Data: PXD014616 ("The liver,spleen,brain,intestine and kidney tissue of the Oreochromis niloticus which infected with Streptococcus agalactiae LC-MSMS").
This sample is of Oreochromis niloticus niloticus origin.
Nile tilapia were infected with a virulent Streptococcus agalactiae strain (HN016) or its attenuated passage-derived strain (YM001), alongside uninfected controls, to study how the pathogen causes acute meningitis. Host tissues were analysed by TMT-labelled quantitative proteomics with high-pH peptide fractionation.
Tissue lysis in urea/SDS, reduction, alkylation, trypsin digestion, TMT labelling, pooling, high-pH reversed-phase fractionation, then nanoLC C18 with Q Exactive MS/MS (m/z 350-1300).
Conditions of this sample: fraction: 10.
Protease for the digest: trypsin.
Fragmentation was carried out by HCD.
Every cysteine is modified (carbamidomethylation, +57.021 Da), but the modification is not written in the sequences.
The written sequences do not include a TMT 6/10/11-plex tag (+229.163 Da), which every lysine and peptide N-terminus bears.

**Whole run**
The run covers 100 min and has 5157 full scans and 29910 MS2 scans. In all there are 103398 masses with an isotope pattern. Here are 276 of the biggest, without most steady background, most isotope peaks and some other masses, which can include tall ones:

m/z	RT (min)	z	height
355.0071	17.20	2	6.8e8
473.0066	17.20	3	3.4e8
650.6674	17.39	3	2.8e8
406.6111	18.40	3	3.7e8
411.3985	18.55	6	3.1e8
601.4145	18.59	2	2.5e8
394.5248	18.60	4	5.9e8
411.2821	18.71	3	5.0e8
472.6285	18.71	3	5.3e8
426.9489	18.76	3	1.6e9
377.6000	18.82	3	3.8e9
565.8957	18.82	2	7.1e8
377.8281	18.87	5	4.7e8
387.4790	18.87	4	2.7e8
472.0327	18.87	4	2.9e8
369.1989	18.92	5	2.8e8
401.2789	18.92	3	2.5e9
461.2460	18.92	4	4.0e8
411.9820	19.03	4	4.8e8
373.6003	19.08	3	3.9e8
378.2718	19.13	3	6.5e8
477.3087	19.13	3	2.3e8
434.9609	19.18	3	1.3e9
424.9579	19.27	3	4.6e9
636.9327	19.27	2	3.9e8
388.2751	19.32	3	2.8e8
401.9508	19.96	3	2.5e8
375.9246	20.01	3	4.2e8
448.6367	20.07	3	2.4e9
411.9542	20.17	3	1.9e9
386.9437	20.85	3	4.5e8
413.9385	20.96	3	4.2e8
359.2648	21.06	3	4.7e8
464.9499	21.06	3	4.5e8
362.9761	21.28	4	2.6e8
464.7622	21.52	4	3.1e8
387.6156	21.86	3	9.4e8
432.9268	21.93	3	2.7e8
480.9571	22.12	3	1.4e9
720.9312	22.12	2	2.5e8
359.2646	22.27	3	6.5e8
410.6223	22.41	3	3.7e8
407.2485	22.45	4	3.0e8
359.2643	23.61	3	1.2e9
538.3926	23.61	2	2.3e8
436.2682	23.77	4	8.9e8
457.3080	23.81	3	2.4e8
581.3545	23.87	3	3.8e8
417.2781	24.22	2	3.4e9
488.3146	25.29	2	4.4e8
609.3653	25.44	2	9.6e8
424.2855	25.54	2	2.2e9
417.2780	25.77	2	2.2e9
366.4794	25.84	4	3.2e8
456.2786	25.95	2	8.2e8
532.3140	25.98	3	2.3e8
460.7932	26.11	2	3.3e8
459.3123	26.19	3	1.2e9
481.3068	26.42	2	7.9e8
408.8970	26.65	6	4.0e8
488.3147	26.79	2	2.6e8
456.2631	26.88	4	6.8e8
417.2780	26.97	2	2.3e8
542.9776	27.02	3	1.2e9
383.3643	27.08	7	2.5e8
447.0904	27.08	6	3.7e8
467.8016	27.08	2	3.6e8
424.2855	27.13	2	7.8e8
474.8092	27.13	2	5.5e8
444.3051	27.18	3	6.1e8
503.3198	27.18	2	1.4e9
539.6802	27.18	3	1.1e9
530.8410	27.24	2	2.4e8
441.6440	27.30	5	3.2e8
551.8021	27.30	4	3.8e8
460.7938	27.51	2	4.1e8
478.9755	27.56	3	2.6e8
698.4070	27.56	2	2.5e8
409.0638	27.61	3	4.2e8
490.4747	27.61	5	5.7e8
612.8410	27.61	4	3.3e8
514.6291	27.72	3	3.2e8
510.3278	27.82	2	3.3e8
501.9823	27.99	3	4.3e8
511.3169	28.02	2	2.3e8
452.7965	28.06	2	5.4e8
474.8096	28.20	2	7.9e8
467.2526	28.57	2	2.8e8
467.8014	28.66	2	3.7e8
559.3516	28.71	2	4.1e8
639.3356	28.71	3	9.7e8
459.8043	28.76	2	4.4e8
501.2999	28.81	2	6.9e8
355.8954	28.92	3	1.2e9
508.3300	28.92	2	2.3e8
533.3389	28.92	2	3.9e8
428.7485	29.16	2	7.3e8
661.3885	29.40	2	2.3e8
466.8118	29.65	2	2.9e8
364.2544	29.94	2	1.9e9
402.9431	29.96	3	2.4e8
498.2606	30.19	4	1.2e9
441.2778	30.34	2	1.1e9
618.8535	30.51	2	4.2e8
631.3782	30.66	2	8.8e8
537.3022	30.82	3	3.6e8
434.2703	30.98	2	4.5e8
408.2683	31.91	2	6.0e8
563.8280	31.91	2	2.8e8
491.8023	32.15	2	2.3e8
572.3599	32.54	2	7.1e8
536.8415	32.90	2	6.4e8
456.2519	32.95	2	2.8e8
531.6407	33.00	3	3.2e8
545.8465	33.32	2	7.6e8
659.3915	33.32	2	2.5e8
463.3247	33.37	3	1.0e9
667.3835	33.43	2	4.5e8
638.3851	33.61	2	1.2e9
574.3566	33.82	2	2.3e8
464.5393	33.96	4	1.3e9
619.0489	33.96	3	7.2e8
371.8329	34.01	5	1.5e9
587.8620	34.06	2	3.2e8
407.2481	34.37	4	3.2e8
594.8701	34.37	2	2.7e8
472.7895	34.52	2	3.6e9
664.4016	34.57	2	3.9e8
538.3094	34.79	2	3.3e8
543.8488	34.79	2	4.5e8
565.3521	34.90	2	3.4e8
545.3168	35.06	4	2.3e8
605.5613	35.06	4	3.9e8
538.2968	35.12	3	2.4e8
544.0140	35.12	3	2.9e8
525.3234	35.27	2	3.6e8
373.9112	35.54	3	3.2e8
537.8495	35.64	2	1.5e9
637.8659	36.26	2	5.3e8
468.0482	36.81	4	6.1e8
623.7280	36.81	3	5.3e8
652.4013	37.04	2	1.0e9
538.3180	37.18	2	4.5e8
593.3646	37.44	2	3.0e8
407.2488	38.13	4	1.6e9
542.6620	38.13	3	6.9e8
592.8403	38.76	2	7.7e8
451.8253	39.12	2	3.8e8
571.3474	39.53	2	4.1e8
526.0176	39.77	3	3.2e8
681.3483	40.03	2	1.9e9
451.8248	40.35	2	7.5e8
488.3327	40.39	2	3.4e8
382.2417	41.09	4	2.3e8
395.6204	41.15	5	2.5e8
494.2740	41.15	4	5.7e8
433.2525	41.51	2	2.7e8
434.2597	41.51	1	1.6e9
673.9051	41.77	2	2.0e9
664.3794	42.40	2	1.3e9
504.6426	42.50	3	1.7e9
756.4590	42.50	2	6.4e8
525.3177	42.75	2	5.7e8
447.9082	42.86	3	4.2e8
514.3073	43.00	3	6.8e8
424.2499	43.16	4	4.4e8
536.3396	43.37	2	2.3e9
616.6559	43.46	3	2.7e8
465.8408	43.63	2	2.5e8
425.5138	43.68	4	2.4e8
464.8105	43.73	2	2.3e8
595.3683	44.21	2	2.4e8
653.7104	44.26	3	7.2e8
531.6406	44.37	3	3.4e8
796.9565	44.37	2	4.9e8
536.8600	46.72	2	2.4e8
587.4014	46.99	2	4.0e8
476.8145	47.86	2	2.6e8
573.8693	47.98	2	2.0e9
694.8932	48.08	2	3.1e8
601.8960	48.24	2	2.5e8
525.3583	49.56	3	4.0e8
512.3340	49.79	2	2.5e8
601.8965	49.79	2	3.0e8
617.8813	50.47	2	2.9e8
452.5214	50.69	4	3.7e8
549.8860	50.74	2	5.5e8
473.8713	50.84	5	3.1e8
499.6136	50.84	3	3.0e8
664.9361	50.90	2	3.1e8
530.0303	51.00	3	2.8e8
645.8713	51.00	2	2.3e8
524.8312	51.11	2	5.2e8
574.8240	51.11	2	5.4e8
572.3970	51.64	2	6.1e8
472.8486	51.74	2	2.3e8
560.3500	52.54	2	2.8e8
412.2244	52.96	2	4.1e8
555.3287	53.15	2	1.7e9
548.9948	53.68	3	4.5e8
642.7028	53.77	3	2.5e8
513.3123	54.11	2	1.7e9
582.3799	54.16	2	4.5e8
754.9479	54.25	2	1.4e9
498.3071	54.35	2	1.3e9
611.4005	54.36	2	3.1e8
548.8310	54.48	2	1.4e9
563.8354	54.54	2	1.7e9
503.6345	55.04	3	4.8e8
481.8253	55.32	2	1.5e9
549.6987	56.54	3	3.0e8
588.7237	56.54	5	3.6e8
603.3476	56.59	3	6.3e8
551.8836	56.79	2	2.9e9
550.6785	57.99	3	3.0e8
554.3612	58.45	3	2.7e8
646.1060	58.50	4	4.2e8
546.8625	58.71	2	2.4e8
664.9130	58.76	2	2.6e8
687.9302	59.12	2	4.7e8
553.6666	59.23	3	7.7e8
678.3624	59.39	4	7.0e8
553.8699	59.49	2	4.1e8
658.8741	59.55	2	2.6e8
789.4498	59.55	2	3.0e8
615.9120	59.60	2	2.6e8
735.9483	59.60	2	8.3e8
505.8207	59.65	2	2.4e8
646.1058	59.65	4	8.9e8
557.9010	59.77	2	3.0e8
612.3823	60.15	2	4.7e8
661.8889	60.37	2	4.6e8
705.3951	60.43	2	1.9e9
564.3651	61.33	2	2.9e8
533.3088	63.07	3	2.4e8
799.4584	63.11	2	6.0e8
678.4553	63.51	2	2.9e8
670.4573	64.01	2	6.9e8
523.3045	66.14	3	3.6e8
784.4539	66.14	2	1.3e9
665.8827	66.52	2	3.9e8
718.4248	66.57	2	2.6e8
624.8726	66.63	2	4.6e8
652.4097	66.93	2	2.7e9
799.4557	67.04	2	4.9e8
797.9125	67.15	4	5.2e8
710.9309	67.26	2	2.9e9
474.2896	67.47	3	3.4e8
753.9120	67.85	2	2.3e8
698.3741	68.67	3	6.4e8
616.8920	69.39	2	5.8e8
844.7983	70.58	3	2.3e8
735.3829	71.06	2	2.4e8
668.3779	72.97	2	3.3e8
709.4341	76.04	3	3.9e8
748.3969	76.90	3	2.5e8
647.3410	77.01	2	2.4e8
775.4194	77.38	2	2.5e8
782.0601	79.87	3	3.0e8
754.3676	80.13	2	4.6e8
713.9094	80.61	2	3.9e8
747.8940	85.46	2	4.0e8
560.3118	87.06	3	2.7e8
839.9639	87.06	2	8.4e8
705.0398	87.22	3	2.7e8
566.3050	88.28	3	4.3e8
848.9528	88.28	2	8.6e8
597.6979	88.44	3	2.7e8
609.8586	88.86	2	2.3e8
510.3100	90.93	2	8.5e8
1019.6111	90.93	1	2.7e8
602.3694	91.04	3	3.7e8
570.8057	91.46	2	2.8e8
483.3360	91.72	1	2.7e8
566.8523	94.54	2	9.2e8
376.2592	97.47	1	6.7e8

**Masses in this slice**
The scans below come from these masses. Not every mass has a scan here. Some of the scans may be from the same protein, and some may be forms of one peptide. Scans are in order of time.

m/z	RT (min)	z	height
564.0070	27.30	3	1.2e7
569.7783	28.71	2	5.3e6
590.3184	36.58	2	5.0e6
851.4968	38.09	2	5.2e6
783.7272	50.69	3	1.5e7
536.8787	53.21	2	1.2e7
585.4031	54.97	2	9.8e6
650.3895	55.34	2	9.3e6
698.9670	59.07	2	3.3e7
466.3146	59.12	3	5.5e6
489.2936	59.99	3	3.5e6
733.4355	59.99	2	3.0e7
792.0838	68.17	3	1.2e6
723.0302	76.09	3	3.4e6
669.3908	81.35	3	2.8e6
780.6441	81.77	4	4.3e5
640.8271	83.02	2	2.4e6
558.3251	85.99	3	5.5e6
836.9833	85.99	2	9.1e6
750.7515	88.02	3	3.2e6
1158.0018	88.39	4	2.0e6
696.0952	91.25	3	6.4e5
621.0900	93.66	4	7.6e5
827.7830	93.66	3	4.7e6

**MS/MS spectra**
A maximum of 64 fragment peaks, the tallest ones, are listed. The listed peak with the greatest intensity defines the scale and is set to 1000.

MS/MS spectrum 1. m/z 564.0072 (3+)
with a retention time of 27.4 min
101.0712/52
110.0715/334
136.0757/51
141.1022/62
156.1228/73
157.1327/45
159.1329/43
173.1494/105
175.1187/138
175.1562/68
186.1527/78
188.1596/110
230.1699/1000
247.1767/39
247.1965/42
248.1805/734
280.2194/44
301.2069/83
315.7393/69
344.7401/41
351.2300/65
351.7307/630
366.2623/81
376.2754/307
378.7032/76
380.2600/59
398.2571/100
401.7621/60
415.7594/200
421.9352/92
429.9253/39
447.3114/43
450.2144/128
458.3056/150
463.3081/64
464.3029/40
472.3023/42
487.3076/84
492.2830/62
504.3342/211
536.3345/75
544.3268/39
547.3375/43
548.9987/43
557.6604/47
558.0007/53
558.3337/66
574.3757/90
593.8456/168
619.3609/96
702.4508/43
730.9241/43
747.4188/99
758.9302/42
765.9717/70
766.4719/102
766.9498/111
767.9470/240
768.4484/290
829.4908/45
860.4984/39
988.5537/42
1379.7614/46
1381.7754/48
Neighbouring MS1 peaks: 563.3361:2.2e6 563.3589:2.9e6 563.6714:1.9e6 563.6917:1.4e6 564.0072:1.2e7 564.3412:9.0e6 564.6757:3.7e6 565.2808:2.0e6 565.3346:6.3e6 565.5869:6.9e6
Candidates: {"KDQIQDQK": "99%"}
From: Uncharacterized protein (LOC100534459, I3JKA2)
Identified fragments: y1 (376.2754), y2 (504.3342), y3 (619.3609), y4 (747.4188), y5 (860.4984), y6 (988.5537), b2 (702.4508), b2++ (351.7307), b3++ (415.7594), b4++ (472.3023), b5++ (536.3345), b6++ (593.8456), y2-NH3 (487.3076), p-H2O+++ (558.0007), p-NH3+++ (558.3337), imm(Q) (101.0712), intact tag (230.1699)

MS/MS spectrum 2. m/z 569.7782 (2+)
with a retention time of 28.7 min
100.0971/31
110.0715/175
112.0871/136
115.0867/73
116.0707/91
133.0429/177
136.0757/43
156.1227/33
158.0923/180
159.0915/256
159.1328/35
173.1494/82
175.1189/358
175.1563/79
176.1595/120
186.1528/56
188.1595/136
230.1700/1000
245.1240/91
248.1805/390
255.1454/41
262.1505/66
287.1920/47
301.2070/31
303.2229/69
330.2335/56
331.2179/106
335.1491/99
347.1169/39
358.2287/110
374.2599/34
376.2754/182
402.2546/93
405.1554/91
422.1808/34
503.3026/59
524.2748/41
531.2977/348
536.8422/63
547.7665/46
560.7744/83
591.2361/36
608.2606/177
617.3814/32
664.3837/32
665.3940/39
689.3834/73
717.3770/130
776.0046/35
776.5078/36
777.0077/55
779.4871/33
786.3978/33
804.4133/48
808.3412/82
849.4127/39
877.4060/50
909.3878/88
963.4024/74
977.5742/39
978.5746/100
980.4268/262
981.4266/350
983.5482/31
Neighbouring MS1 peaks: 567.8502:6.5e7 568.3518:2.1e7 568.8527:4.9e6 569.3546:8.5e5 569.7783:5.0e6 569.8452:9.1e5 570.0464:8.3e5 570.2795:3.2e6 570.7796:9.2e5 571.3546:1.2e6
Candidates: {"TAEWCSR": "99%"}
From: protein O-GlcNAcase (ogal, I3KRB8)
Identified fragments: y1 (175.1189), y2 (262.1505), y3 (422.1808), y4 (608.2606), y6 (808.3412), b1 (331.2179), b2 (402.2546), b3 (531.2977), b4 (717.3770), b5 (877.4060), y1-NH3 (158.0923), y2-NH3 (245.1240), y3-NH3 (405.1554), y4-NH3 (591.2361), a1 (303.2229), a2 (374.2599), a3 (503.3026), a4 (689.3834), a5 (849.4127), p-H2O++ (560.7744), imm(R-NH3) (112.0871), imm(C(cam)) (133.0429), imm(W) (159.0915), intact tag (230.1700)

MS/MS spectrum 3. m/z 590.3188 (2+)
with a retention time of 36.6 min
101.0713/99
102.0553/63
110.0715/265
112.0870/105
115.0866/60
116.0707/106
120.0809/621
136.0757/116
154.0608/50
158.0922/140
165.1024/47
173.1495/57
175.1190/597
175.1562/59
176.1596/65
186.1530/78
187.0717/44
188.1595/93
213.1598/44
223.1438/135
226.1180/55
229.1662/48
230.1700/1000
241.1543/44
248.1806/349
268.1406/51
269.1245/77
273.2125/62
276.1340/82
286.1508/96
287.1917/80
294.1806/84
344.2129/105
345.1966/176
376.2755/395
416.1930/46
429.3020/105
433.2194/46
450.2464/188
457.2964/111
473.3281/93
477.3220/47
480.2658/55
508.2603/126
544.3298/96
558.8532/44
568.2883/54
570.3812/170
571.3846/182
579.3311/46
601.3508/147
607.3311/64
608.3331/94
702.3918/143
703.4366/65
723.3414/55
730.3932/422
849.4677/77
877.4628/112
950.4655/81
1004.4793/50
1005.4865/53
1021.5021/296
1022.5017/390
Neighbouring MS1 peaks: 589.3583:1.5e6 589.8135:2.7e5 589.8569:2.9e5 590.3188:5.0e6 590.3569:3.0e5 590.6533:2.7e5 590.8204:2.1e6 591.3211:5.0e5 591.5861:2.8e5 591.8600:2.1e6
Candidates: {"GGLSGEFQR": "99%"}
From: protein O-GlcNAcase (ogal, I3KRB8)
Identified fragments: y1 (175.1190), y3 (450.2464), y6 (723.3414), b1 (287.1917), b2 (344.2129), b3 (457.2964), b4 (544.3298), b5 (601.3508), b6 (730.3932), b7 (877.4628), y1-NH3 (158.0922), y2-NH3 (286.1508), y3-NH3 (433.2194), a3 (429.3020), a7 (849.4677), imm(Q) (101.0713), imm(E) (102.0553), imm(R-NH3) (112.0870), imm(F) (120.0809), intact tag (230.1700)

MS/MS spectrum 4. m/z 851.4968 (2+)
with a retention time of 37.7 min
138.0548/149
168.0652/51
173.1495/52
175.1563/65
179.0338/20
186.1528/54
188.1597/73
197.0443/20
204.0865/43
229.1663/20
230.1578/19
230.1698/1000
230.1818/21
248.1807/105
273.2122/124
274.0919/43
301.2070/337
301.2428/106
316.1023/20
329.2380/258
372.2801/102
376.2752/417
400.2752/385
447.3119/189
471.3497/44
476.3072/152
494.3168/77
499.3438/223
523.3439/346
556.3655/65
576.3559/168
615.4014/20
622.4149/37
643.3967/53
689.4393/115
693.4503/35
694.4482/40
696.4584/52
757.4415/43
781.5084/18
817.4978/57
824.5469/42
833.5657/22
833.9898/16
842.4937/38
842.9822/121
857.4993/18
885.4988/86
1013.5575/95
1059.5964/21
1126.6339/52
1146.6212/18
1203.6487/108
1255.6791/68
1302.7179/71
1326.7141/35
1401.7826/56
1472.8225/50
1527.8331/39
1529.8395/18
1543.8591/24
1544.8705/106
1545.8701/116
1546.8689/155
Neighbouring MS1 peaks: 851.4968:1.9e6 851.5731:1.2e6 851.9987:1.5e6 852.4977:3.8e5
Candidates: {"AVVGSNQQIEAK": "99%"}
From: Septin (SEPTIN2, I3JWT8)
Identified fragments: y1 (376.2752), y2 (447.3119), y3 (576.3559), y4 (689.4393), y5 (817.4978), y7 (1059.5964), y8 (1146.6212), y9 (1203.6487), y10 (1302.7179), y11 (1401.7826), b1 (301.2070), b2 (400.2752), b3 (499.3438), b4 (556.3655), b5 (643.3967), b6 (757.4415), b7 (885.4988), b8 (1013.5575), b9 (1126.6339), b10 (1255.6791), b11 (1326.7141), a1 (273.2122), a2 (372.2801), a3 (471.3497), a5 (615.4014), a7 (857.4993), p-H2O++ (842.4937), p-NH3++ (842.9822), intact tag (230.1698)

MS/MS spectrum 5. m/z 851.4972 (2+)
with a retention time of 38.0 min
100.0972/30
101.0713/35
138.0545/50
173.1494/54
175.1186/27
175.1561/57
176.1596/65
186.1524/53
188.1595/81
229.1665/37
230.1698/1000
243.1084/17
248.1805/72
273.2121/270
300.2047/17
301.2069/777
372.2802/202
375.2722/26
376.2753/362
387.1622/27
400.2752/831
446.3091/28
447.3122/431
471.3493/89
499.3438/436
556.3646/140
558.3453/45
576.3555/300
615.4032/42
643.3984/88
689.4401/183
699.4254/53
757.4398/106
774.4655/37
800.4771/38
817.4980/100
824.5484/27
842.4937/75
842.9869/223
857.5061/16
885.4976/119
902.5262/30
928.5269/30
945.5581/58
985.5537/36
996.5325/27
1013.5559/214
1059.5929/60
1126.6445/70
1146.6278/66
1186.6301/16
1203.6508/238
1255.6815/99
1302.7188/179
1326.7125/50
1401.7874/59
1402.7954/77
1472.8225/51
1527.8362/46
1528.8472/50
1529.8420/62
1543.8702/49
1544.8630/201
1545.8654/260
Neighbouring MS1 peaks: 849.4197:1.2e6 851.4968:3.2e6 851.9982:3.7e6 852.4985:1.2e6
Same precursor as scan 4 and at about the same time. Recurring here: that scan's y3, y4, y5, y7, y8, y9, y10 and y11.
Candidates: {"AVVGSNQQIEAK": "99%"}
From: Septin (SEPTIN2, I3JWT8)
Identified fragments: y1 (376.2753), y2 (447.3122), y3 (576.3555), y4 (689.4401), y5 (817.4980), y6 (945.5581), y7 (1059.5929), y8 (1146.6278), y9 (1203.6508), y10 (1302.7188), y11 (1401.7874), b1 (301.2069), b2 (400.2752), b3 (499.3438), b4 (556.3646), b5 (643.3984), b6 (757.4398), b7 (885.4976), b8 (1013.5559), b9 (1126.6445), b10 (1255.6815), b11 (1326.7125), y3-H2O (558.3453), y5-NH3 (800.4771), y6-NH3 (928.5269), y9-NH3 (1186.6301), b8-NH3 (996.5325), a1 (273.2121), a2 (372.2802), a3 (471.3493), a5 (615.4032), a7 (857.5061), p-H2O++ (842.4937), p-NH3++ (842.9869), NQ internal (243.1084), GSNQ internal (387.1622), imm(Q) (101.0713), intact tag (230.1698), y11 M+1 (1402.7954)

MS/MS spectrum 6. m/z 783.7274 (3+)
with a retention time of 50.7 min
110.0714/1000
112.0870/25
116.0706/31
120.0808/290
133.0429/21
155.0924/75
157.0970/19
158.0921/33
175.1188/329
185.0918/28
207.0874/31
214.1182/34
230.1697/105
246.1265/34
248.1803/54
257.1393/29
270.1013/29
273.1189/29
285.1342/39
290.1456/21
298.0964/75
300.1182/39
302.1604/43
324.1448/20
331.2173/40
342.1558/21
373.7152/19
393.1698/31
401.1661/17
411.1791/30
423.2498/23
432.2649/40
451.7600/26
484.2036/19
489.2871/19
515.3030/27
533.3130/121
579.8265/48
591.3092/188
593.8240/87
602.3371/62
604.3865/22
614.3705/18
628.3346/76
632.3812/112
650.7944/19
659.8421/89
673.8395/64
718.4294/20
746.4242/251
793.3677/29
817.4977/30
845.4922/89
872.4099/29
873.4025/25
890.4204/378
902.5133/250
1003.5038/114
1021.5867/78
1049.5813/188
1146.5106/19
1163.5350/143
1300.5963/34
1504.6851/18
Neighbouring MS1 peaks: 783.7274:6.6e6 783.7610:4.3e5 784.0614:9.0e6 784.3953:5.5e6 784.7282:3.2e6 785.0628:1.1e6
Candidates: {"TTTVNVGFHCLPSDTTVDR": "99%"}
From: Uncharacterized protein (LOC100534459, I3JKA2)
Identified fragments: y1 (175.1188), y2 (290.1456), y5 (591.3092), y7 (793.3677), y8 (890.4204), y9 (1003.5038), y10 (1163.5350), y11 (1300.5963), y11++ (650.7944), y13 (1504.6851), b1 (331.2173), b2 (432.2649), b3 (533.3130), b4 (632.3812), b5 (746.4242), b6 (845.4922), b7 (902.5133), b8 (1049.5813), b9++ (593.8240), b10++ (673.8395), y1-NH3 (158.0921), y2-NH3 (273.1189), y8-H2O (872.4099), y8-NH3 (873.4025), y10-NH3 (1146.5106), b3-H2O (515.3030), b4-H2O (614.3705), a4 (604.3865), a5 (718.4294), a6 (817.4977), a8 (1021.5867), VG internal (157.0970), PS internal (185.0918), VN internal (214.1182), FH-CO internal (257.1393), HC-CO internal (270.1013), FH internal (285.1342), HC internal (298.0964), PSD internal (300.1182), GFH internal (342.1558), PSDT internal (401.1661), HCL internal (411.1791), imm(H) (110.0714), imm(R-NH3) (112.0870), imm(F) (120.0808), imm(C(cam)) (133.0429), intact tag (230.1697)

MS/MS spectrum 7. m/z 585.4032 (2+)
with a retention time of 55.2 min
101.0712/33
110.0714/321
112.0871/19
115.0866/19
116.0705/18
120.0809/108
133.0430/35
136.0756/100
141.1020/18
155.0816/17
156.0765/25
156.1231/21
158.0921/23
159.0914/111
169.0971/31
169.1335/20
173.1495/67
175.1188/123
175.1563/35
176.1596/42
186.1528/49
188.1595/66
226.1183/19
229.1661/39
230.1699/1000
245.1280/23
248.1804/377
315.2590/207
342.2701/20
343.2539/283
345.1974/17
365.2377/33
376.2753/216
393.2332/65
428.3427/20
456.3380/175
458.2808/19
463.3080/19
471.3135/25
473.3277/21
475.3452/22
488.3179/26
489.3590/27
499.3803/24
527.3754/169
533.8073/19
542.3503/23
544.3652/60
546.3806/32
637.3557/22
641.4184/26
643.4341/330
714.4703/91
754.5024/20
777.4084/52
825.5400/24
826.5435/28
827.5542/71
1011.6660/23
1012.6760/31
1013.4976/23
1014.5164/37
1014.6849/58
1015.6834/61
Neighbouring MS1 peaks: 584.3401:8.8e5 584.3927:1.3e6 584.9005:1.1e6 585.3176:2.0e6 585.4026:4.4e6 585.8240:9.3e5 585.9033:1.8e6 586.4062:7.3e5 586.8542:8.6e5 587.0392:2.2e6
Candidates: {"ILAPGLK": "90%"}
From: Uncharacterized protein (LOC100534459, I3JKA2)
Identified fragments: y1 (376.2753), y2 (489.3590), y3 (546.3806), y4 (643.4341), y5 (714.4703), y6 (827.5542), b1 (343.2539), b2 (456.3380), b3 (527.3754), a1 (315.2590), a2 (428.3427), a3 (499.3803), APG internal (226.1183), intact tag (230.1699)

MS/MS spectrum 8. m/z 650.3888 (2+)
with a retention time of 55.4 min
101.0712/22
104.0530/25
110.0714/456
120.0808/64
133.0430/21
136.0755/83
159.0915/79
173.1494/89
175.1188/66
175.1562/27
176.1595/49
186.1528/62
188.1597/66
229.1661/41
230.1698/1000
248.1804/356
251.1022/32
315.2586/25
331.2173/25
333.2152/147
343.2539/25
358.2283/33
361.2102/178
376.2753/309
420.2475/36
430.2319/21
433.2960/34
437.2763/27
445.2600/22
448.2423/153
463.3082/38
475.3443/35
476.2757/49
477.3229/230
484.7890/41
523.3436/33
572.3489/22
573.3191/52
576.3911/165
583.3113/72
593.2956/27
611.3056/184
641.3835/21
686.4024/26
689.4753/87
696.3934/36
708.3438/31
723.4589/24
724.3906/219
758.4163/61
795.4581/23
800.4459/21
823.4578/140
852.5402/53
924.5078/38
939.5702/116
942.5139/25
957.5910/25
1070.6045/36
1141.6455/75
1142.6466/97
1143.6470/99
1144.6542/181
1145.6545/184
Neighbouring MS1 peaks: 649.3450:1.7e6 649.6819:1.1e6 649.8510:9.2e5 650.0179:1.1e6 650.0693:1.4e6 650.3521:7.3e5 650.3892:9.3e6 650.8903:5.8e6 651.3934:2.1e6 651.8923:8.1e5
Candidates: {"MSYLVTK": "99%"}
From: Uncharacterized protein (LOC100534459, I3JKA2)
Identified fragments: y1 (376.2753), y2 (477.3229), y3 (576.3911), y4 (689.4753), y5 (852.5402), y6 (939.5702), b1 (361.2102), b2 (448.2423), b3 (611.3056), b4 (724.3906), b5 (823.4578), b6 (924.5078), b2-H2O (430.2319), b3-H2O (593.2956), a1 (333.2152), a2 (420.2475), a3 (583.3113), a4 (696.3934), a5 (795.4581), p-H2O++ (641.3835), imm(M) (104.0530), imm(Y) (136.0755), intact tag (230.1698)

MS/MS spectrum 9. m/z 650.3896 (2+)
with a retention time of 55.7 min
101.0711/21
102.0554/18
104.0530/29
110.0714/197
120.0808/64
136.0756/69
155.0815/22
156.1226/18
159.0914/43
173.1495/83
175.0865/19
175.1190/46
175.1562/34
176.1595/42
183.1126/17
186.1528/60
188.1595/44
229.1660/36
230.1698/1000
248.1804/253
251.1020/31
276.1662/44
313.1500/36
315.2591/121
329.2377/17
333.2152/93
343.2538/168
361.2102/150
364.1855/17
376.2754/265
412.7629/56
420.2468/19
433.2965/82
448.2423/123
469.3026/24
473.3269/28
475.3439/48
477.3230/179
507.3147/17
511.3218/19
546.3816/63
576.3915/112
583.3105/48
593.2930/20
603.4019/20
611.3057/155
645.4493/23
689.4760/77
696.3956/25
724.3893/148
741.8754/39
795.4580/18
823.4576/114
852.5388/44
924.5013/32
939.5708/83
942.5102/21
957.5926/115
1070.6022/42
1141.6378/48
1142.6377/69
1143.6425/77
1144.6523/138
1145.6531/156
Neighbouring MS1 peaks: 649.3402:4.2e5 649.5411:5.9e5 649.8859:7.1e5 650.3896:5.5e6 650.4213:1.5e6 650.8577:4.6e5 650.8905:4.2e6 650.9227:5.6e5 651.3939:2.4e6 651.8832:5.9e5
The same precursor as scan 8 and at about the same time. The peaks in common include scan 8's b5, b6, y1, y2, y3, y4, y5 and y6.
Candidates: {"MSYLVTK": "99%"}
From: Uncharacterized protein (LOC100534459, I3JKA2)
Identified fragments: y1 (376.2754), y2 (477.3230), y3 (576.3915), y4 (689.4760), y5 (852.5388), y6 (939.5708), b1 (361.2102), b2 (448.2423), b3 (611.3057), b4 (724.3893), b5 (823.4576), b6 (924.5013), b3-H2O (593.2930), a1 (333.2152), a2 (420.2468), a3 (583.3105), a4 (696.3956), a5 (795.4580), SYL internal (364.1855), imm(M) (104.0530), imm(Y) (136.0756), intact tag (230.1698)

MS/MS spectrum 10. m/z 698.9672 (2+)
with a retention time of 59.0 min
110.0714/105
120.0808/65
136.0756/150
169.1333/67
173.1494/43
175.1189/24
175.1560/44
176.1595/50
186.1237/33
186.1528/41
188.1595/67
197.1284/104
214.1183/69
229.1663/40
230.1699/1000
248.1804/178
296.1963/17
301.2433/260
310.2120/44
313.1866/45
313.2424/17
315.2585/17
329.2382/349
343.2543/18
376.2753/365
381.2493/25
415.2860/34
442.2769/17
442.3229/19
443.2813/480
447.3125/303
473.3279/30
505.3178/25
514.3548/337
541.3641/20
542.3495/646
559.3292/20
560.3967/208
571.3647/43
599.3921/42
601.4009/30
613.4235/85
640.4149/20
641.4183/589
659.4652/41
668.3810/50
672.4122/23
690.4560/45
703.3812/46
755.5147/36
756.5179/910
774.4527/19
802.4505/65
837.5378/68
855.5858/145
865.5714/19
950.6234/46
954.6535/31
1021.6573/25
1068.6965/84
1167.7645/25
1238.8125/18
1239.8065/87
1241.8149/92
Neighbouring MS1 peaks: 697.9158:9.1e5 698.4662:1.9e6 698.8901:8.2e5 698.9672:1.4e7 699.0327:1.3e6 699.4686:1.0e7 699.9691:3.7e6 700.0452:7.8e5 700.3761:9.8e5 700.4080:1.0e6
Candidates: {"VNVVPVIAK": "99%"}
From: Septin (SEPTIN2, I3JWT8)
Identified fragments: y1 (376.2753), y2 (447.3125), y3 (560.3967), y4 (659.4652), y5 (756.5179), y6 (855.5858), y7 (954.6535), y8 (1068.6965), b1 (329.2382), b2 (443.2813), b3 (542.3495), b4 (641.4183), b6 (837.5378), b7 (950.6234), b8 (1021.6573), a1 (301.2433), a2 (415.2860), a3 (514.3548), a4 (613.4235), p-NH3++ (690.4560), VP-CO internal (169.1333), NV-CO internal (186.1237), VP internal (197.1284), NV internal (214.1183), VVP internal (296.1963), PVI internal (310.2120), NVV internal (313.1866), PVIA internal (381.2493), intact tag (230.1699)

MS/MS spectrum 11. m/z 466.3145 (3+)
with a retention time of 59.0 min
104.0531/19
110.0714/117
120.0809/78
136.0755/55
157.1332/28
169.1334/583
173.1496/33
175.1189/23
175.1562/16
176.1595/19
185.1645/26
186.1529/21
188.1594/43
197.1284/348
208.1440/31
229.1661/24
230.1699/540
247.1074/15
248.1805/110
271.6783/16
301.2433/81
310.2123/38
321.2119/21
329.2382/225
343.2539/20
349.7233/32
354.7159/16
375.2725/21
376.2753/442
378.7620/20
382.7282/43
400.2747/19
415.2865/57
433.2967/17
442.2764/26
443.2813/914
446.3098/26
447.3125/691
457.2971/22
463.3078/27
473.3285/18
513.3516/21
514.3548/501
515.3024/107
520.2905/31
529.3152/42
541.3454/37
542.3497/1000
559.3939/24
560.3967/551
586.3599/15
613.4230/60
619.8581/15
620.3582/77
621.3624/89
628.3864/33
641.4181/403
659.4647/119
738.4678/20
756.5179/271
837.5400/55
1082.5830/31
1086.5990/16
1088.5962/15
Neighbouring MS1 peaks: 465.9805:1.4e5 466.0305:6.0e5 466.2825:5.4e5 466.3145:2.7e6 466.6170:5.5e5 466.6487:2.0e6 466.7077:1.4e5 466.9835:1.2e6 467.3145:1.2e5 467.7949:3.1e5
The same neutral mass as scan 10, at another charge and at about the same time. The peaks in common include scan 10's b3, b4, b6, y1, y2, y3, y4 and y5.
Candidates: {"VNVVPVIAK": "99%"}
From: Septin (SEPTIN2, I3JWT8)
Identified fragments: y1 (376.2753), y2 (447.3125), y3 (560.3967), y4 (659.4647), y5 (756.5179), y5++ (378.7620), b1 (329.2382), b2 (443.2813), b3 (542.3497), b4 (641.4181), b5 (738.4678), b6 (837.5400), a1 (301.2433), a2 (415.2865), a3 (514.3548), a4 (613.4230), VP-CO internal (169.1334), VP internal (197.1284), PVI internal (310.2123), intact tag (230.1699)

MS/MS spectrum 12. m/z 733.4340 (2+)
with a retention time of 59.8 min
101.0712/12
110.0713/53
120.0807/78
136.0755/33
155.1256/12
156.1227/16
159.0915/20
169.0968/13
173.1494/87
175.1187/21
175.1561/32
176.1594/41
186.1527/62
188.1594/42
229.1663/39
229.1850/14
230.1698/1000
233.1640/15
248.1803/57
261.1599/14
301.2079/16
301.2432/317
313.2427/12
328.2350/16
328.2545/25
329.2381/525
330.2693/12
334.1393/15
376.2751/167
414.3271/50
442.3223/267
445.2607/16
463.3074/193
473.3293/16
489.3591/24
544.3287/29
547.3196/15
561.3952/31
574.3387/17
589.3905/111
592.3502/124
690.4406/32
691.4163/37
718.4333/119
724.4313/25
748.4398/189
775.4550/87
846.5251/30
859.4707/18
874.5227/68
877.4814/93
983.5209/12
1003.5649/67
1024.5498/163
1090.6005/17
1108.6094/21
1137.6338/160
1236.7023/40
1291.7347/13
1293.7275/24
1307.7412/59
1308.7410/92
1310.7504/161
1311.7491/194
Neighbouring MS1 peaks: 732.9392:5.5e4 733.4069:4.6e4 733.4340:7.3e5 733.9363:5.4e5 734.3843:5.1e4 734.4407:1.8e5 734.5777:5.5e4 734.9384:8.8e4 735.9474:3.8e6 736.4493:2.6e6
Candidates: {"VIFEGVESK": "99%"}
From: Uncharacterized protein (LOC100534459, I3JKA2)
Identified fragments: y1 (376.2751), y2 (463.3074), y3 (592.3502), y4 (691.4163), y5 (748.4398), y6 (877.4814), y7 (1024.5498), y8 (1137.6338), b1 (329.2381), b2 (442.3223), b3 (589.3905), b4 (718.4333), b5 (775.4550), b6 (874.5227), b7 (1003.5649), b8 (1090.6005), y3-H2O (574.3387), y6-H2O (859.4707), a1 (301.2432), a2 (414.3271), a3 (561.3952), a4 (690.4406), a6 (846.5251), p-H2O++ (724.4313), IF-CO internal (233.1640), IF internal (261.1599), FEG internal (334.1393), imm(F) (120.0807), intact tag (230.1698)

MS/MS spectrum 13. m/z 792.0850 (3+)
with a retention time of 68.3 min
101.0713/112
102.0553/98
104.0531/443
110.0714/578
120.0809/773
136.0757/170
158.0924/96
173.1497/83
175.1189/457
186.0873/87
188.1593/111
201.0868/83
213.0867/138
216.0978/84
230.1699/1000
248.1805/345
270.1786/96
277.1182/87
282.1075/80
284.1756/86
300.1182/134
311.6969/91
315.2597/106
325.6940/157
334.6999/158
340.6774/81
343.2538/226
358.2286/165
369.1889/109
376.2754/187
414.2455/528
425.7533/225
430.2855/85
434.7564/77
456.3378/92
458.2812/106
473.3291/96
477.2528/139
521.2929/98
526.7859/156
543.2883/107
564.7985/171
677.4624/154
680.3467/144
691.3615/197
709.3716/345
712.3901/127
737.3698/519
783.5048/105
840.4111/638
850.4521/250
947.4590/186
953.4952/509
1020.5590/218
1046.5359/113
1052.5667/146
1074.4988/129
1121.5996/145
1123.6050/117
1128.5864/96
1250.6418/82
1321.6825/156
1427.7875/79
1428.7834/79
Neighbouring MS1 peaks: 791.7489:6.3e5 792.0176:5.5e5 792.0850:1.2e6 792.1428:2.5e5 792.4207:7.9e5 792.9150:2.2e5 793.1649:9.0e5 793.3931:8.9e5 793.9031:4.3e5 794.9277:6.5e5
Candidates: {"QYSTMIVAETGLLGHEPAAR as its M+1 isotope": "99%"}
From: Uncharacterized protein (LOC100534459, I3JKA2)
Identified fragments: y1 (175.1189), y4 (414.2455), y5 (543.2883), y6 (680.3467), y6++ (340.6774), y7 (737.3698), y7++ (369.1889), y8 (850.4521), y10 (1020.5590), y11 (1121.5996), y12 (1250.6418), y13 (1321.6825), b1 (358.2286), b2 (521.2929), b4 (709.3716), b5 (840.4111), b6 (953.4952), b7 (1052.5667), b8 (1123.6050), y1-NH3 (158.0924), b4-H2O (691.3615), AE internal (201.0868), imm(Q) (101.0713), imm(E) (102.0553), imm(M) (104.0531), imm(H) (110.0714), imm(Y) (136.0757), intact tag (230.1699)

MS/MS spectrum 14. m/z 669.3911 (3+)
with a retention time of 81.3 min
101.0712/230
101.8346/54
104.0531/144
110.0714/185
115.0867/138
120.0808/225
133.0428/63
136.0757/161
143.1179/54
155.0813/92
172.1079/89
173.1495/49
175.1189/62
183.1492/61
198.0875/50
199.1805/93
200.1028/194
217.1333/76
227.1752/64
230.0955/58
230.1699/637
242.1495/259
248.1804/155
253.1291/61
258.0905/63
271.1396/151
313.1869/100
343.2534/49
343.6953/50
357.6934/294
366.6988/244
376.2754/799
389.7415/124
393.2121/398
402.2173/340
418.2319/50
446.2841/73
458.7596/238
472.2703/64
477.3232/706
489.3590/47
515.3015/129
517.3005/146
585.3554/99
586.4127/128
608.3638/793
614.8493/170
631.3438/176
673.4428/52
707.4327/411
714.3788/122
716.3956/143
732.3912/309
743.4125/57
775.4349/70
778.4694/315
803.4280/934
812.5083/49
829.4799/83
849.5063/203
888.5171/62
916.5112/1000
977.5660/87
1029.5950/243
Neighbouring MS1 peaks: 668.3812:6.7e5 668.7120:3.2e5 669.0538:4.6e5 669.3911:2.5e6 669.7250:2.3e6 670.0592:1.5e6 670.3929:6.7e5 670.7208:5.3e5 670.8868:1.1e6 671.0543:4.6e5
Candidates: {"MGVNTALIQAAVMTK": "99%"}
From: Uncharacterized protein (LOC100534459, I3JKA2)
Identified fragments: y1 (376.2754), y2 (477.3232), y3 (608.3638), y4 (707.4327), y5 (778.4694), y5++ (389.7415), y6 (849.5063), y7 (977.5660), b2 (418.2319), b3 (517.3005), b4 (631.3438), b5 (732.3912), b6 (803.4280), b7 (916.5112), b8 (1029.5950), b5-H2O (714.3788), a6 (775.4349), a7 (888.5171), QA-CO internal (172.1079), LI-CO internal (199.1805), QA internal (200.1028), LI internal (227.1752), IQ internal (242.1495), GVN internal (271.1396), IQA internal (313.1869), imm(Q) (101.0712), imm(M) (104.0531), intact tag (230.1699)

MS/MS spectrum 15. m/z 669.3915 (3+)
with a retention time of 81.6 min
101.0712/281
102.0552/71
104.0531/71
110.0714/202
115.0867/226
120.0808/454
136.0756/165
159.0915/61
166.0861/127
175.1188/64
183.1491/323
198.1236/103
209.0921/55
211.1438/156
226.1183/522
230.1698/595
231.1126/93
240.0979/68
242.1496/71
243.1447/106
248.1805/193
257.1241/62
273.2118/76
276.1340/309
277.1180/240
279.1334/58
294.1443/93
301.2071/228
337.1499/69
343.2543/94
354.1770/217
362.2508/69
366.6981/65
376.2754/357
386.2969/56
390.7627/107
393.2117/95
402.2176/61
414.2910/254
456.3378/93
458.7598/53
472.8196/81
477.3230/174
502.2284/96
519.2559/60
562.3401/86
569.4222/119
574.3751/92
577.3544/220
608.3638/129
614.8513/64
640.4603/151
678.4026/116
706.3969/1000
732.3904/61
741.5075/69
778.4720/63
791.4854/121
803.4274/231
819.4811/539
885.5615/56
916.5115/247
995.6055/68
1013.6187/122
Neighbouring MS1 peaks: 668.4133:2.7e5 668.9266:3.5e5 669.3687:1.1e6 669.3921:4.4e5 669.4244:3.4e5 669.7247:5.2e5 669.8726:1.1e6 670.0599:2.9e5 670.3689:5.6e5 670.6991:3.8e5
Same precursor as scan 14 and at about the same time. Shared peaks include that scan's b5, b6, b7, y1, y2, y3 and y5.
Candidates: {"MGVNTALIQAAVMTK": "90%"}
From: Uncharacterized protein (LOC100534459, I3JKA2)
Identified fragments: y1 (376.2754), y2 (477.3230), y3 (608.3638), y5 (778.4720), b5 (732.3904), b6 (803.4274), b7 (916.5115), imm(Q) (101.0712), imm(M) (104.0531), intact tag (230.1698)

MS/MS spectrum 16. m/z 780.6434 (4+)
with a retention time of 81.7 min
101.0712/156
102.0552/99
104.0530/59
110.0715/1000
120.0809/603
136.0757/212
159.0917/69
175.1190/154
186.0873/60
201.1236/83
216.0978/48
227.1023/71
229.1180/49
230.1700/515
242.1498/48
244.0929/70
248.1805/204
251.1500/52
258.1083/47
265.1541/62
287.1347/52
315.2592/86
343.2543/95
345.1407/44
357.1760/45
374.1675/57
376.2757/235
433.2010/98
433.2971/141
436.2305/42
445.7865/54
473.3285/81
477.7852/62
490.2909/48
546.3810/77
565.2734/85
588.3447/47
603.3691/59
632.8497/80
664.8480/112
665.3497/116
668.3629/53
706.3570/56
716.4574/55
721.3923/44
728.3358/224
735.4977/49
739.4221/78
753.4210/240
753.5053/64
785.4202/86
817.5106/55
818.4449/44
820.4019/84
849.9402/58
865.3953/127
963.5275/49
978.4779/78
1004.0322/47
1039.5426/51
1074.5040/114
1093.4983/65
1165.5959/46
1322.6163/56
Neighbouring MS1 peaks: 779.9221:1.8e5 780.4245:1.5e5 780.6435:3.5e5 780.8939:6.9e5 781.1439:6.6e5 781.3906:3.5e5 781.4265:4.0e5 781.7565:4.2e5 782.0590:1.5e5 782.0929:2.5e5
Candidates: {"IM[Oxidation]LITHMQDLQEVTQDLHYENFR": "99%"}
From: Septin (SEPTIN2, I3JWT8)
Identified fragments: y1 (175.1190), y3 (436.2305), y4 (565.2734), y5 (728.3358), y6 (865.3953), y6++ (433.2010), y7 (978.4779), y8 (1093.4983), y10 (1322.6163), b1 (343.2543), b2 (490.2909), b3 (603.3691), b4 (716.4574), b5 (817.5106), b6++ (477.7852), b9++ (664.8480), b10++ (721.3923), b11++ (785.4202), b12++ (849.9402), y17-H2O++ (1074.5040), b5-CH4SO (753.5053), a1 (315.2592), VT internal (201.1236), QD-CO internal (216.0978), DL internal (229.1180), LQ internal (242.1498), QD internal (244.0929), LH internal (251.1500), QE internal (258.1083), TQD internal (345.1407), QDL internal (357.1760), imm(Q) (101.0712), imm(E) (102.0552), imm(M) (104.0530), imm(H) (110.0715), imm(F) (120.0809), imm(Y) (136.0757), intact tag (230.1700), b9++ M+1 (665.3497)

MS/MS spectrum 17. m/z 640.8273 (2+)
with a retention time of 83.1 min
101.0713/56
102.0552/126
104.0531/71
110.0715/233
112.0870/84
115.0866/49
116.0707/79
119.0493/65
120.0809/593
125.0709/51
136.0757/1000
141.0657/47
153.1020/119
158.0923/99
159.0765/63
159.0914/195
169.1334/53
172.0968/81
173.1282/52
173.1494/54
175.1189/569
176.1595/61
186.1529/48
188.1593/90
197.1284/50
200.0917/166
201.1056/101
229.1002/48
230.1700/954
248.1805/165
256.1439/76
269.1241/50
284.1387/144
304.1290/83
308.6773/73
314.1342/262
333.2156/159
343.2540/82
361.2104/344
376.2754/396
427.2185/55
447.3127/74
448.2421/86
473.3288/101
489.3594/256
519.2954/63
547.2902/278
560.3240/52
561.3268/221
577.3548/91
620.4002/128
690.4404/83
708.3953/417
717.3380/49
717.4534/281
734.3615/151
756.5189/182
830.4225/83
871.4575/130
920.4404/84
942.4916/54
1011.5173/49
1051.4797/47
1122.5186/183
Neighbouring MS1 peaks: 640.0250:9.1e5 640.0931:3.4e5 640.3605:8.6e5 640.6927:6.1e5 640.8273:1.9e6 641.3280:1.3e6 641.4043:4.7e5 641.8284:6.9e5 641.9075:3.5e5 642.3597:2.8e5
Candidates: none found

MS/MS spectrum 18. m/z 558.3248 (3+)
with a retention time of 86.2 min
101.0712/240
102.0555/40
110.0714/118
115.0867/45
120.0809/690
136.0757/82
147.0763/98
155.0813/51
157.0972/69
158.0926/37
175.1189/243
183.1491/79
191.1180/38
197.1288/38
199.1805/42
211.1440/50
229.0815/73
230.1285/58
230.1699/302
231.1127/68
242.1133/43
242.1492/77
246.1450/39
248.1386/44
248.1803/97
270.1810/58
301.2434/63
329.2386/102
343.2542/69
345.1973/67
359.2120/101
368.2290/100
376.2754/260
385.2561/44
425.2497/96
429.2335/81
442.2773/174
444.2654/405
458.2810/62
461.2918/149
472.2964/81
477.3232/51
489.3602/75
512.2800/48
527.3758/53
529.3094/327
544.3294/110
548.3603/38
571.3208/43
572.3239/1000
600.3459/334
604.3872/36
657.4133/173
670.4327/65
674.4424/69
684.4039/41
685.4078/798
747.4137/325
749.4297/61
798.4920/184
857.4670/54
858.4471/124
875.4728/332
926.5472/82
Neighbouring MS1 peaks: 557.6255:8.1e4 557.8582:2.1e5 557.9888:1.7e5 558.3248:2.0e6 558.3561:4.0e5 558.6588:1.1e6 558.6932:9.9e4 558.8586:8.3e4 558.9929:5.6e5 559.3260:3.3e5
Candidates: {"VDQLIQFASGPLR": "99%"}
From: Uncharacterized protein (LOC100534459, I3JKA2)
Identified fragments: y1 (175.1189), y3 (385.2561), y4 (442.2773), y5 (529.3094), y6 (600.3459), y7 (747.4137), y8 (875.4728), b1 (329.2386), b2 (444.2654), b3 (572.3239), b4 (685.4078), b5 (798.4920), b6 (926.5472), y1-NH3 (158.0926), y3-NH3 (368.2290), y4-NH3 (425.2497), y5-NH3 (512.2800), y8-H2O (857.4670), y8-NH3 (858.4471), y8-H2O++ (429.2335), a1 (301.2434), a3 (544.3294), a4 (657.4133), GP internal (155.0813), PL-CO internal (183.1491), PL internal (211.1440), SGP internal (242.1133), QL internal (242.1492), imm(Q) (101.0712), imm(F) (120.0809), intact tag (230.1699)

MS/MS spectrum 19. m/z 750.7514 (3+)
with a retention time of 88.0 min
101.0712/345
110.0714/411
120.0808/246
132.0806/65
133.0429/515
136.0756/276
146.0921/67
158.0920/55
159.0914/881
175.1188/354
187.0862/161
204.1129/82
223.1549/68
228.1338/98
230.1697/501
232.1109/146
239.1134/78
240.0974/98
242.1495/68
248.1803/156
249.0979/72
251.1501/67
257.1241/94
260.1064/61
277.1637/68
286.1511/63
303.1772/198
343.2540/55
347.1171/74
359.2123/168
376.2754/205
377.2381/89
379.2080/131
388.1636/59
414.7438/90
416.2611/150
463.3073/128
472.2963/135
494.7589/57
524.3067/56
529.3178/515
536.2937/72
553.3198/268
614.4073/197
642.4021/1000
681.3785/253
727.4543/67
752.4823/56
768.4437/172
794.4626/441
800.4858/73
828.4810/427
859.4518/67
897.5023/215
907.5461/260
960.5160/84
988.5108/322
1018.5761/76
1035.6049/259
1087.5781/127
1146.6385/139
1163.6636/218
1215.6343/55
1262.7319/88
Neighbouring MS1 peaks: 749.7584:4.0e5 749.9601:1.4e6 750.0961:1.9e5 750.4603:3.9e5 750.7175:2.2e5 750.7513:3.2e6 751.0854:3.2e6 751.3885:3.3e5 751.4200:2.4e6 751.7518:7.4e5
Candidates: {"ELGIWCVQQILQHIQR": "99%"}
From: N-acylglucosamine 2-epimerase (RENBP, A0A669EEW7)
Identified fragments: y1 (175.1188), y2 (303.1772), y3 (416.2611), y4 (553.3198), y4++ (277.1637), y5 (681.3785), y6 (794.4626), y7 (907.5461), y8 (1035.6049), y9 (1163.6636), y10 (1262.7319), b1 (359.2123), b2 (472.2963), b3 (529.3178), b4 (642.4021), b5 (828.4810), b6 (988.5108), b7 (1087.5781), b8 (1215.6343), y1-NH3 (158.0920), y2-NH3 (286.1511), y4-NH3 (536.2937), y8-NH3 (1018.5761), y9-NH3 (1146.6385), a4 (614.4073), a5 (800.4858), a6 (960.5160), HI-CO internal (223.1549), VQ internal (228.1338), CV-CO internal (232.1109), QI internal (242.1495), HI internal (251.1501), QQ internal (257.1241), CV internal (260.1064), WC internal (347.1171), LQH internal (379.2080), CVQ internal (388.1636), imm(Q) (101.0712), imm(H) (110.0714), imm(C(cam)) (133.0429), imm(W) (159.0914), intact tag (230.1697)

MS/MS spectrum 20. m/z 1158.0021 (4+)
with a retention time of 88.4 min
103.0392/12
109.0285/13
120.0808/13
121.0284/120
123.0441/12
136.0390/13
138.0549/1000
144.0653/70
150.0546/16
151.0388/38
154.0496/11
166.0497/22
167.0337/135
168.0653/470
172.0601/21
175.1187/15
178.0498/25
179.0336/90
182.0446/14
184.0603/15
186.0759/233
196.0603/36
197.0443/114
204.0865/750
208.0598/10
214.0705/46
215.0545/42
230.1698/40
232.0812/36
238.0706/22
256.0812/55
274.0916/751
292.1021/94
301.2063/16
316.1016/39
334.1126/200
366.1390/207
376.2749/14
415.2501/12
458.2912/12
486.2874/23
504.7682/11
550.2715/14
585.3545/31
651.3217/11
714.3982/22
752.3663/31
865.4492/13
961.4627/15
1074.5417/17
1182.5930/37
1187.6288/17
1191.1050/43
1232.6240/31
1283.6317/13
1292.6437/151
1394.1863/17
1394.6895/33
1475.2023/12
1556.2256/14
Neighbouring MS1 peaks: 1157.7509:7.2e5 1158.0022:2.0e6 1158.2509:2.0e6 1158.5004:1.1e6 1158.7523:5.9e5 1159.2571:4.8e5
Candidates: {"ANAVECSLIN[Glycan:HexNAc5Hex4NeuAc2]NTLTTFNNR as its M+2 isotope": "90%"}
From: Uncharacterized protein (LOC100534459, I3JKA2)
Identified fragments: y1 (175.1187), y4 (550.2715), y5 (651.3217), y6 (752.3663), y7 (865.4492), b1 (301.2063), b2 (415.2501), b3 (486.2874), b4 (585.3545), b5 (714.3982), b7 (961.4627), b8 (1074.5417), b9 (1187.6288), a3 (458.2912), HexNAc fragment oxonium (138.0549), HexNAc fragment oxonium (144.0653), HexNAc-2H2O oxonium (168.0653), HexNAc-H2O oxonium (186.0759), HexNAc oxonium (204.0865), NeuAc-H2O oxonium (274.0916), NeuAc oxonium (292.1021), HexHexNAc oxonium (366.1390), Y0++ (1191.1050), Y1++ (1292.6437), Y2++ (1394.1863), Y3++ (1475.2023), Y4++ (1556.2256), imm(F) (120.0808), intact tag (230.1698), Y2++ M+1 (1394.6895)

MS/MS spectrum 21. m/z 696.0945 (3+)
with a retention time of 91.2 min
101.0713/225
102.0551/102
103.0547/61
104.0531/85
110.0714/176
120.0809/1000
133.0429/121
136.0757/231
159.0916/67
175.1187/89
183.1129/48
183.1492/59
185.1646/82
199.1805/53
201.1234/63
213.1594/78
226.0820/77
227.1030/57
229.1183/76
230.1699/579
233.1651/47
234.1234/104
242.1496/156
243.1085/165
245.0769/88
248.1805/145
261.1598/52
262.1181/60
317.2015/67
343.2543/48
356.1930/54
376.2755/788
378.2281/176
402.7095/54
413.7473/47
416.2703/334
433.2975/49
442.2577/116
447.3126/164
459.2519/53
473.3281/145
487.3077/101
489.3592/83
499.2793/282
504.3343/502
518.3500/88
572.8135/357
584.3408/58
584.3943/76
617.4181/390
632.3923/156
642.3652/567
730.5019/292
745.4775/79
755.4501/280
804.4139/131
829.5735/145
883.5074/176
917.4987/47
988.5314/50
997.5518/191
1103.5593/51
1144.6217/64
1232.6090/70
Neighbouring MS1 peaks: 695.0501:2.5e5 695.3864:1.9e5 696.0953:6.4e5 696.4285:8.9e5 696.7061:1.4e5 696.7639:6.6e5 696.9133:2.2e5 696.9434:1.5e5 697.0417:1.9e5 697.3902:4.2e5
Candidates: {"SVPELQNFLVILQK": "99%"}
From: Ras association domain family member 5 (RASSF5, A0A669ENA8)
Identified fragments: y1 (376.2755), y2 (504.3343), y3 (617.4181), y4 (730.5019), y5 (829.5735), b1 (317.2015), b2 (416.2703), b4 (642.3652), b5 (755.4501), b6 (883.5074), b7 (997.5518), b8 (1144.6217), y2-NH3 (487.3077), LV-CO internal (185.1646), LV internal (213.1594), PE internal (227.1030), FL-CO internal (233.1651), NF-CO internal (234.1234), LQ internal (242.1496), QN internal (243.1085), FL internal (261.1598), NF internal (262.1181), LQN internal (356.1930), imm(Q) (101.0713), imm(E) (102.0551), imm(F) (120.0809), intact tag (230.1699)

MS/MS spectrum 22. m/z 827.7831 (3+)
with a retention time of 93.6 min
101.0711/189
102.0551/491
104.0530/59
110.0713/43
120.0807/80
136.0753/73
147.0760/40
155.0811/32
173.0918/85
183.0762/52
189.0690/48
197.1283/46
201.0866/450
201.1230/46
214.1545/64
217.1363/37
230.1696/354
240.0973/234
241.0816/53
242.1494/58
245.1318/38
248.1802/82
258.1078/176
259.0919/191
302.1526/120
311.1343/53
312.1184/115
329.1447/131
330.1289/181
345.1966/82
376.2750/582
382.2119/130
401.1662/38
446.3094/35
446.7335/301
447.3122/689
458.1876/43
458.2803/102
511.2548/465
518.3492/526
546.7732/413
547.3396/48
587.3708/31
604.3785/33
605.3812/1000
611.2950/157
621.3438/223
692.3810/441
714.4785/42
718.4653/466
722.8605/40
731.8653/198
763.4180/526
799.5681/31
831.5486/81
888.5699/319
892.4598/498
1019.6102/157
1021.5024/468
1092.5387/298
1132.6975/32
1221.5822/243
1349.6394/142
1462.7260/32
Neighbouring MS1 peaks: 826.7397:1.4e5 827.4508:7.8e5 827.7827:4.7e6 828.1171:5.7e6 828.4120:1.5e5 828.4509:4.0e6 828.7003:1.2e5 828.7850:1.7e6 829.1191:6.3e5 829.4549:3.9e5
Candidates: {"DLYAAEEAEQLMGLISAAK": "99%"}
From: protein O-GlcNAcase (ogal, I3KRB8)
Identified fragments: y1 (376.2750), y2 (447.3122), y3 (518.3492), y4 (605.3812), y5 (718.4653), y6 (831.5486), y7 (888.5699), y8 (1019.6102), y9 (1132.6975), b1 (345.1966), b2 (458.2803), b3 (621.3438), b4 (692.3810), b5 (763.4180), b6 (892.4598), b7 (1021.5024), b8 (1092.5387), b9 (1221.5822), b10 (1349.6394), b11 (1462.7260), y4-H2O (587.3708), AE-CO internal (173.0918), AE-H2O internal (183.0762), MG internal (189.0690), AE internal (201.0866), IS internal (201.1230), QL-CO internal (214.1545), LM-CO internal (217.1363), EQ-H2O internal (240.0973), EE-H2O internal (241.0816), QL internal (242.1494), LM internal (245.1318), EQ internal (258.1078), EE internal (259.0919), LMG internal (302.1526), AEQ-H2O internal (311.1343), AEE-H2O internal (312.1184), AEQ internal (329.1447), AEE internal (330.1289), AAEE internal (401.1662), EAEQ internal (458.1876), imm(Q) (101.0711), imm(E) (102.0551), imm(M) (104.0530), imm(Y) (136.0753), intact tag (230.1696)

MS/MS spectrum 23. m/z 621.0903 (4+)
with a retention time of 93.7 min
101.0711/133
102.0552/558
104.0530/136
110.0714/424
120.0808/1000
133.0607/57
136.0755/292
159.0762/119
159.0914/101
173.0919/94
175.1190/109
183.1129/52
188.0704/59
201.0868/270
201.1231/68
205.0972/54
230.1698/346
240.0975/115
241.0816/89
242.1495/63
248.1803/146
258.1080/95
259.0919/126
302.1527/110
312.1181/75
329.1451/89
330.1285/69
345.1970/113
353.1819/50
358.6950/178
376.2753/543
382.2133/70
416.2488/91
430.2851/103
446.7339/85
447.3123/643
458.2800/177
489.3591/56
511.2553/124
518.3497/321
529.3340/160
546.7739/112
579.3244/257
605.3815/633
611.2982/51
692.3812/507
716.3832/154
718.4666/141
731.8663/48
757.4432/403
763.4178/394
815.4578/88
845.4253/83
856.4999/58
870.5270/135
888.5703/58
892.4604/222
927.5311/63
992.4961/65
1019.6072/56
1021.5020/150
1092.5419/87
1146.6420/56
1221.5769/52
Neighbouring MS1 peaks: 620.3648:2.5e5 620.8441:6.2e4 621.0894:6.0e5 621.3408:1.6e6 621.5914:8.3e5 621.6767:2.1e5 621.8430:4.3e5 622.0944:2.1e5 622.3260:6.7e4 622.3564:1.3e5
The same neutral mass as scan 22, in a different charge state and at about the same time. Shared peaks include scan 22's b9, y1, y2, y3, y4, y5, y7 and y8.
Candidates: {"DLYAAEEAEQLMGLISAAK": "99%"}
From: protein O-GlcNAcase (ogal, I3KRB8)
Identified fragments: y1 (376.2753), y2 (447.3123), y3 (518.3497), y4 (605.3815), y5 (718.4666), y7 (888.5703), y8 (1019.6072), b1 (345.1970), b2 (458.2800), b4 (692.3812), b5 (763.4178), b6 (892.4604), b7 (1021.5020), b8 (1092.5419), b9 (1221.5769), a2 (430.2851), SA internal (159.0762), AE-CO internal (173.0919), IS-H2O internal (183.1129), AE internal (201.0868), IS internal (201.1231), EQ-H2O internal (240.0975), EE-H2O internal (241.0816), QL internal (242.1495), EQ internal (258.1080), EE internal (259.0919), LMG internal (302.1527), AEE-H2O internal (312.1181), AEQ internal (329.1451), AEE internal (330.1285), imm(Q) (101.0711), imm(E) (102.0552), imm(M) (104.0530), imm(Y) (136.0755), intact tag (230.1698)
Likely co-fragmented peptide: WILDIFEHGFLSR/3 at m/z 621.35, with y1 (175.1190), b2 (529.3340), y5 (579.3244), y6 (716.3832), b4 (757.4432), y7 (845.4253), b5 (870.5270), y8 (992.4961), b7 (1146.6420)

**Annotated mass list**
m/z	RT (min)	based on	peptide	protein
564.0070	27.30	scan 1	KDQIQDQK	Uncharacterized protein (I3JKA2)
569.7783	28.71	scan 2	TAEWCSR	ogal
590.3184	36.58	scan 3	GGLSGEFQR	ogal
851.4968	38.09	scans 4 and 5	AVVGSNQQIEAK	SEPTIN2
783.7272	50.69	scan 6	TTTVNVGFHCLPSDTTVDR	Uncharacterized protein (I3JKA2)
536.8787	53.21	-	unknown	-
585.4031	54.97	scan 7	ILAPGLK	Uncharacterized protein (I3JKA2)
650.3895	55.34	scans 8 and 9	MSYLVTK	Uncharacterized protein (I3JKA2)
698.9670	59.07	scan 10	VNVVPVIAK	SEPTIN2
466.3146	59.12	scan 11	VNVVPVIAK	SEPTIN2
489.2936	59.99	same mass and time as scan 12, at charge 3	VIFEGVESK	Uncharacterized protein (I3JKA2)
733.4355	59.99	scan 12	VIFEGVESK	Uncharacterized protein (I3JKA2)
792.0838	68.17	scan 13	QYSTMIVAETGLLGHEPAAR as its M+1 isotope	Uncharacterized protein (I3JKA2)
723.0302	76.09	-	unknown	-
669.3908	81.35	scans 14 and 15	MGVNTALIQAAVMTK	Uncharacterized protein (I3JKA2)
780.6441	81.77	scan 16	IM[Oxidation]LITHMQDLQEVTQDLHYENFR	SEPTIN2
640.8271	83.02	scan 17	unknown	-
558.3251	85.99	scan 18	VDQLIQFASGPLR	Uncharacterized protein (I3JKA2)
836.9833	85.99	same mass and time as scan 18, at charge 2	VDQLIQFASGPLR	Uncharacterized protein (I3JKA2)
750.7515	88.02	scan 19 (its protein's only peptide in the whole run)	ELGIWCVQQILQHIQR	RENBP (rests on one peptide)
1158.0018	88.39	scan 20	ANAVECSLIN[Glycan:HexNAc5Hex4NeuAc2]NTLTTFNNR as its M+2 isotope	Uncharacterized protein (I3JKA2)
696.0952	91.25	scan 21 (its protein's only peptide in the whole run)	SVPELQNFLVILQK	RASSF5 (rests on one peptide)
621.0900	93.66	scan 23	DLYAAEEAEQLMGLISAAK	ogal
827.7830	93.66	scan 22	DLYAAEEAEQLMGLISAAK	ogal

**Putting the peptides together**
- Scans 1, 6, 7, 8, 9, 12, 13, 14, 15, 18 and 20: 9 peptides of Uncharacterized protein (LOC100534459, I3JKA2). These scans cover residues 731-743, 838-852, 1061-1067, 1385-1404, 1502-1527, 1557-1564, 1706-1714 and 1733-1751 of its 1781 residues.
- Scans 2, 3, 22 and 23: 3 peptides of protein O-GlcNAcase (ogal, I3KRB8). These scans cover residues 67-85, 423-429 and 502-510 of its 698 residues.
- Scans 4, 5, 10, 11 and 16: 3 peptides of Septin (SEPTIN2, I3JWT8). These scans cover residues 178-186, 241-252 and 281-303 of its 373 residues.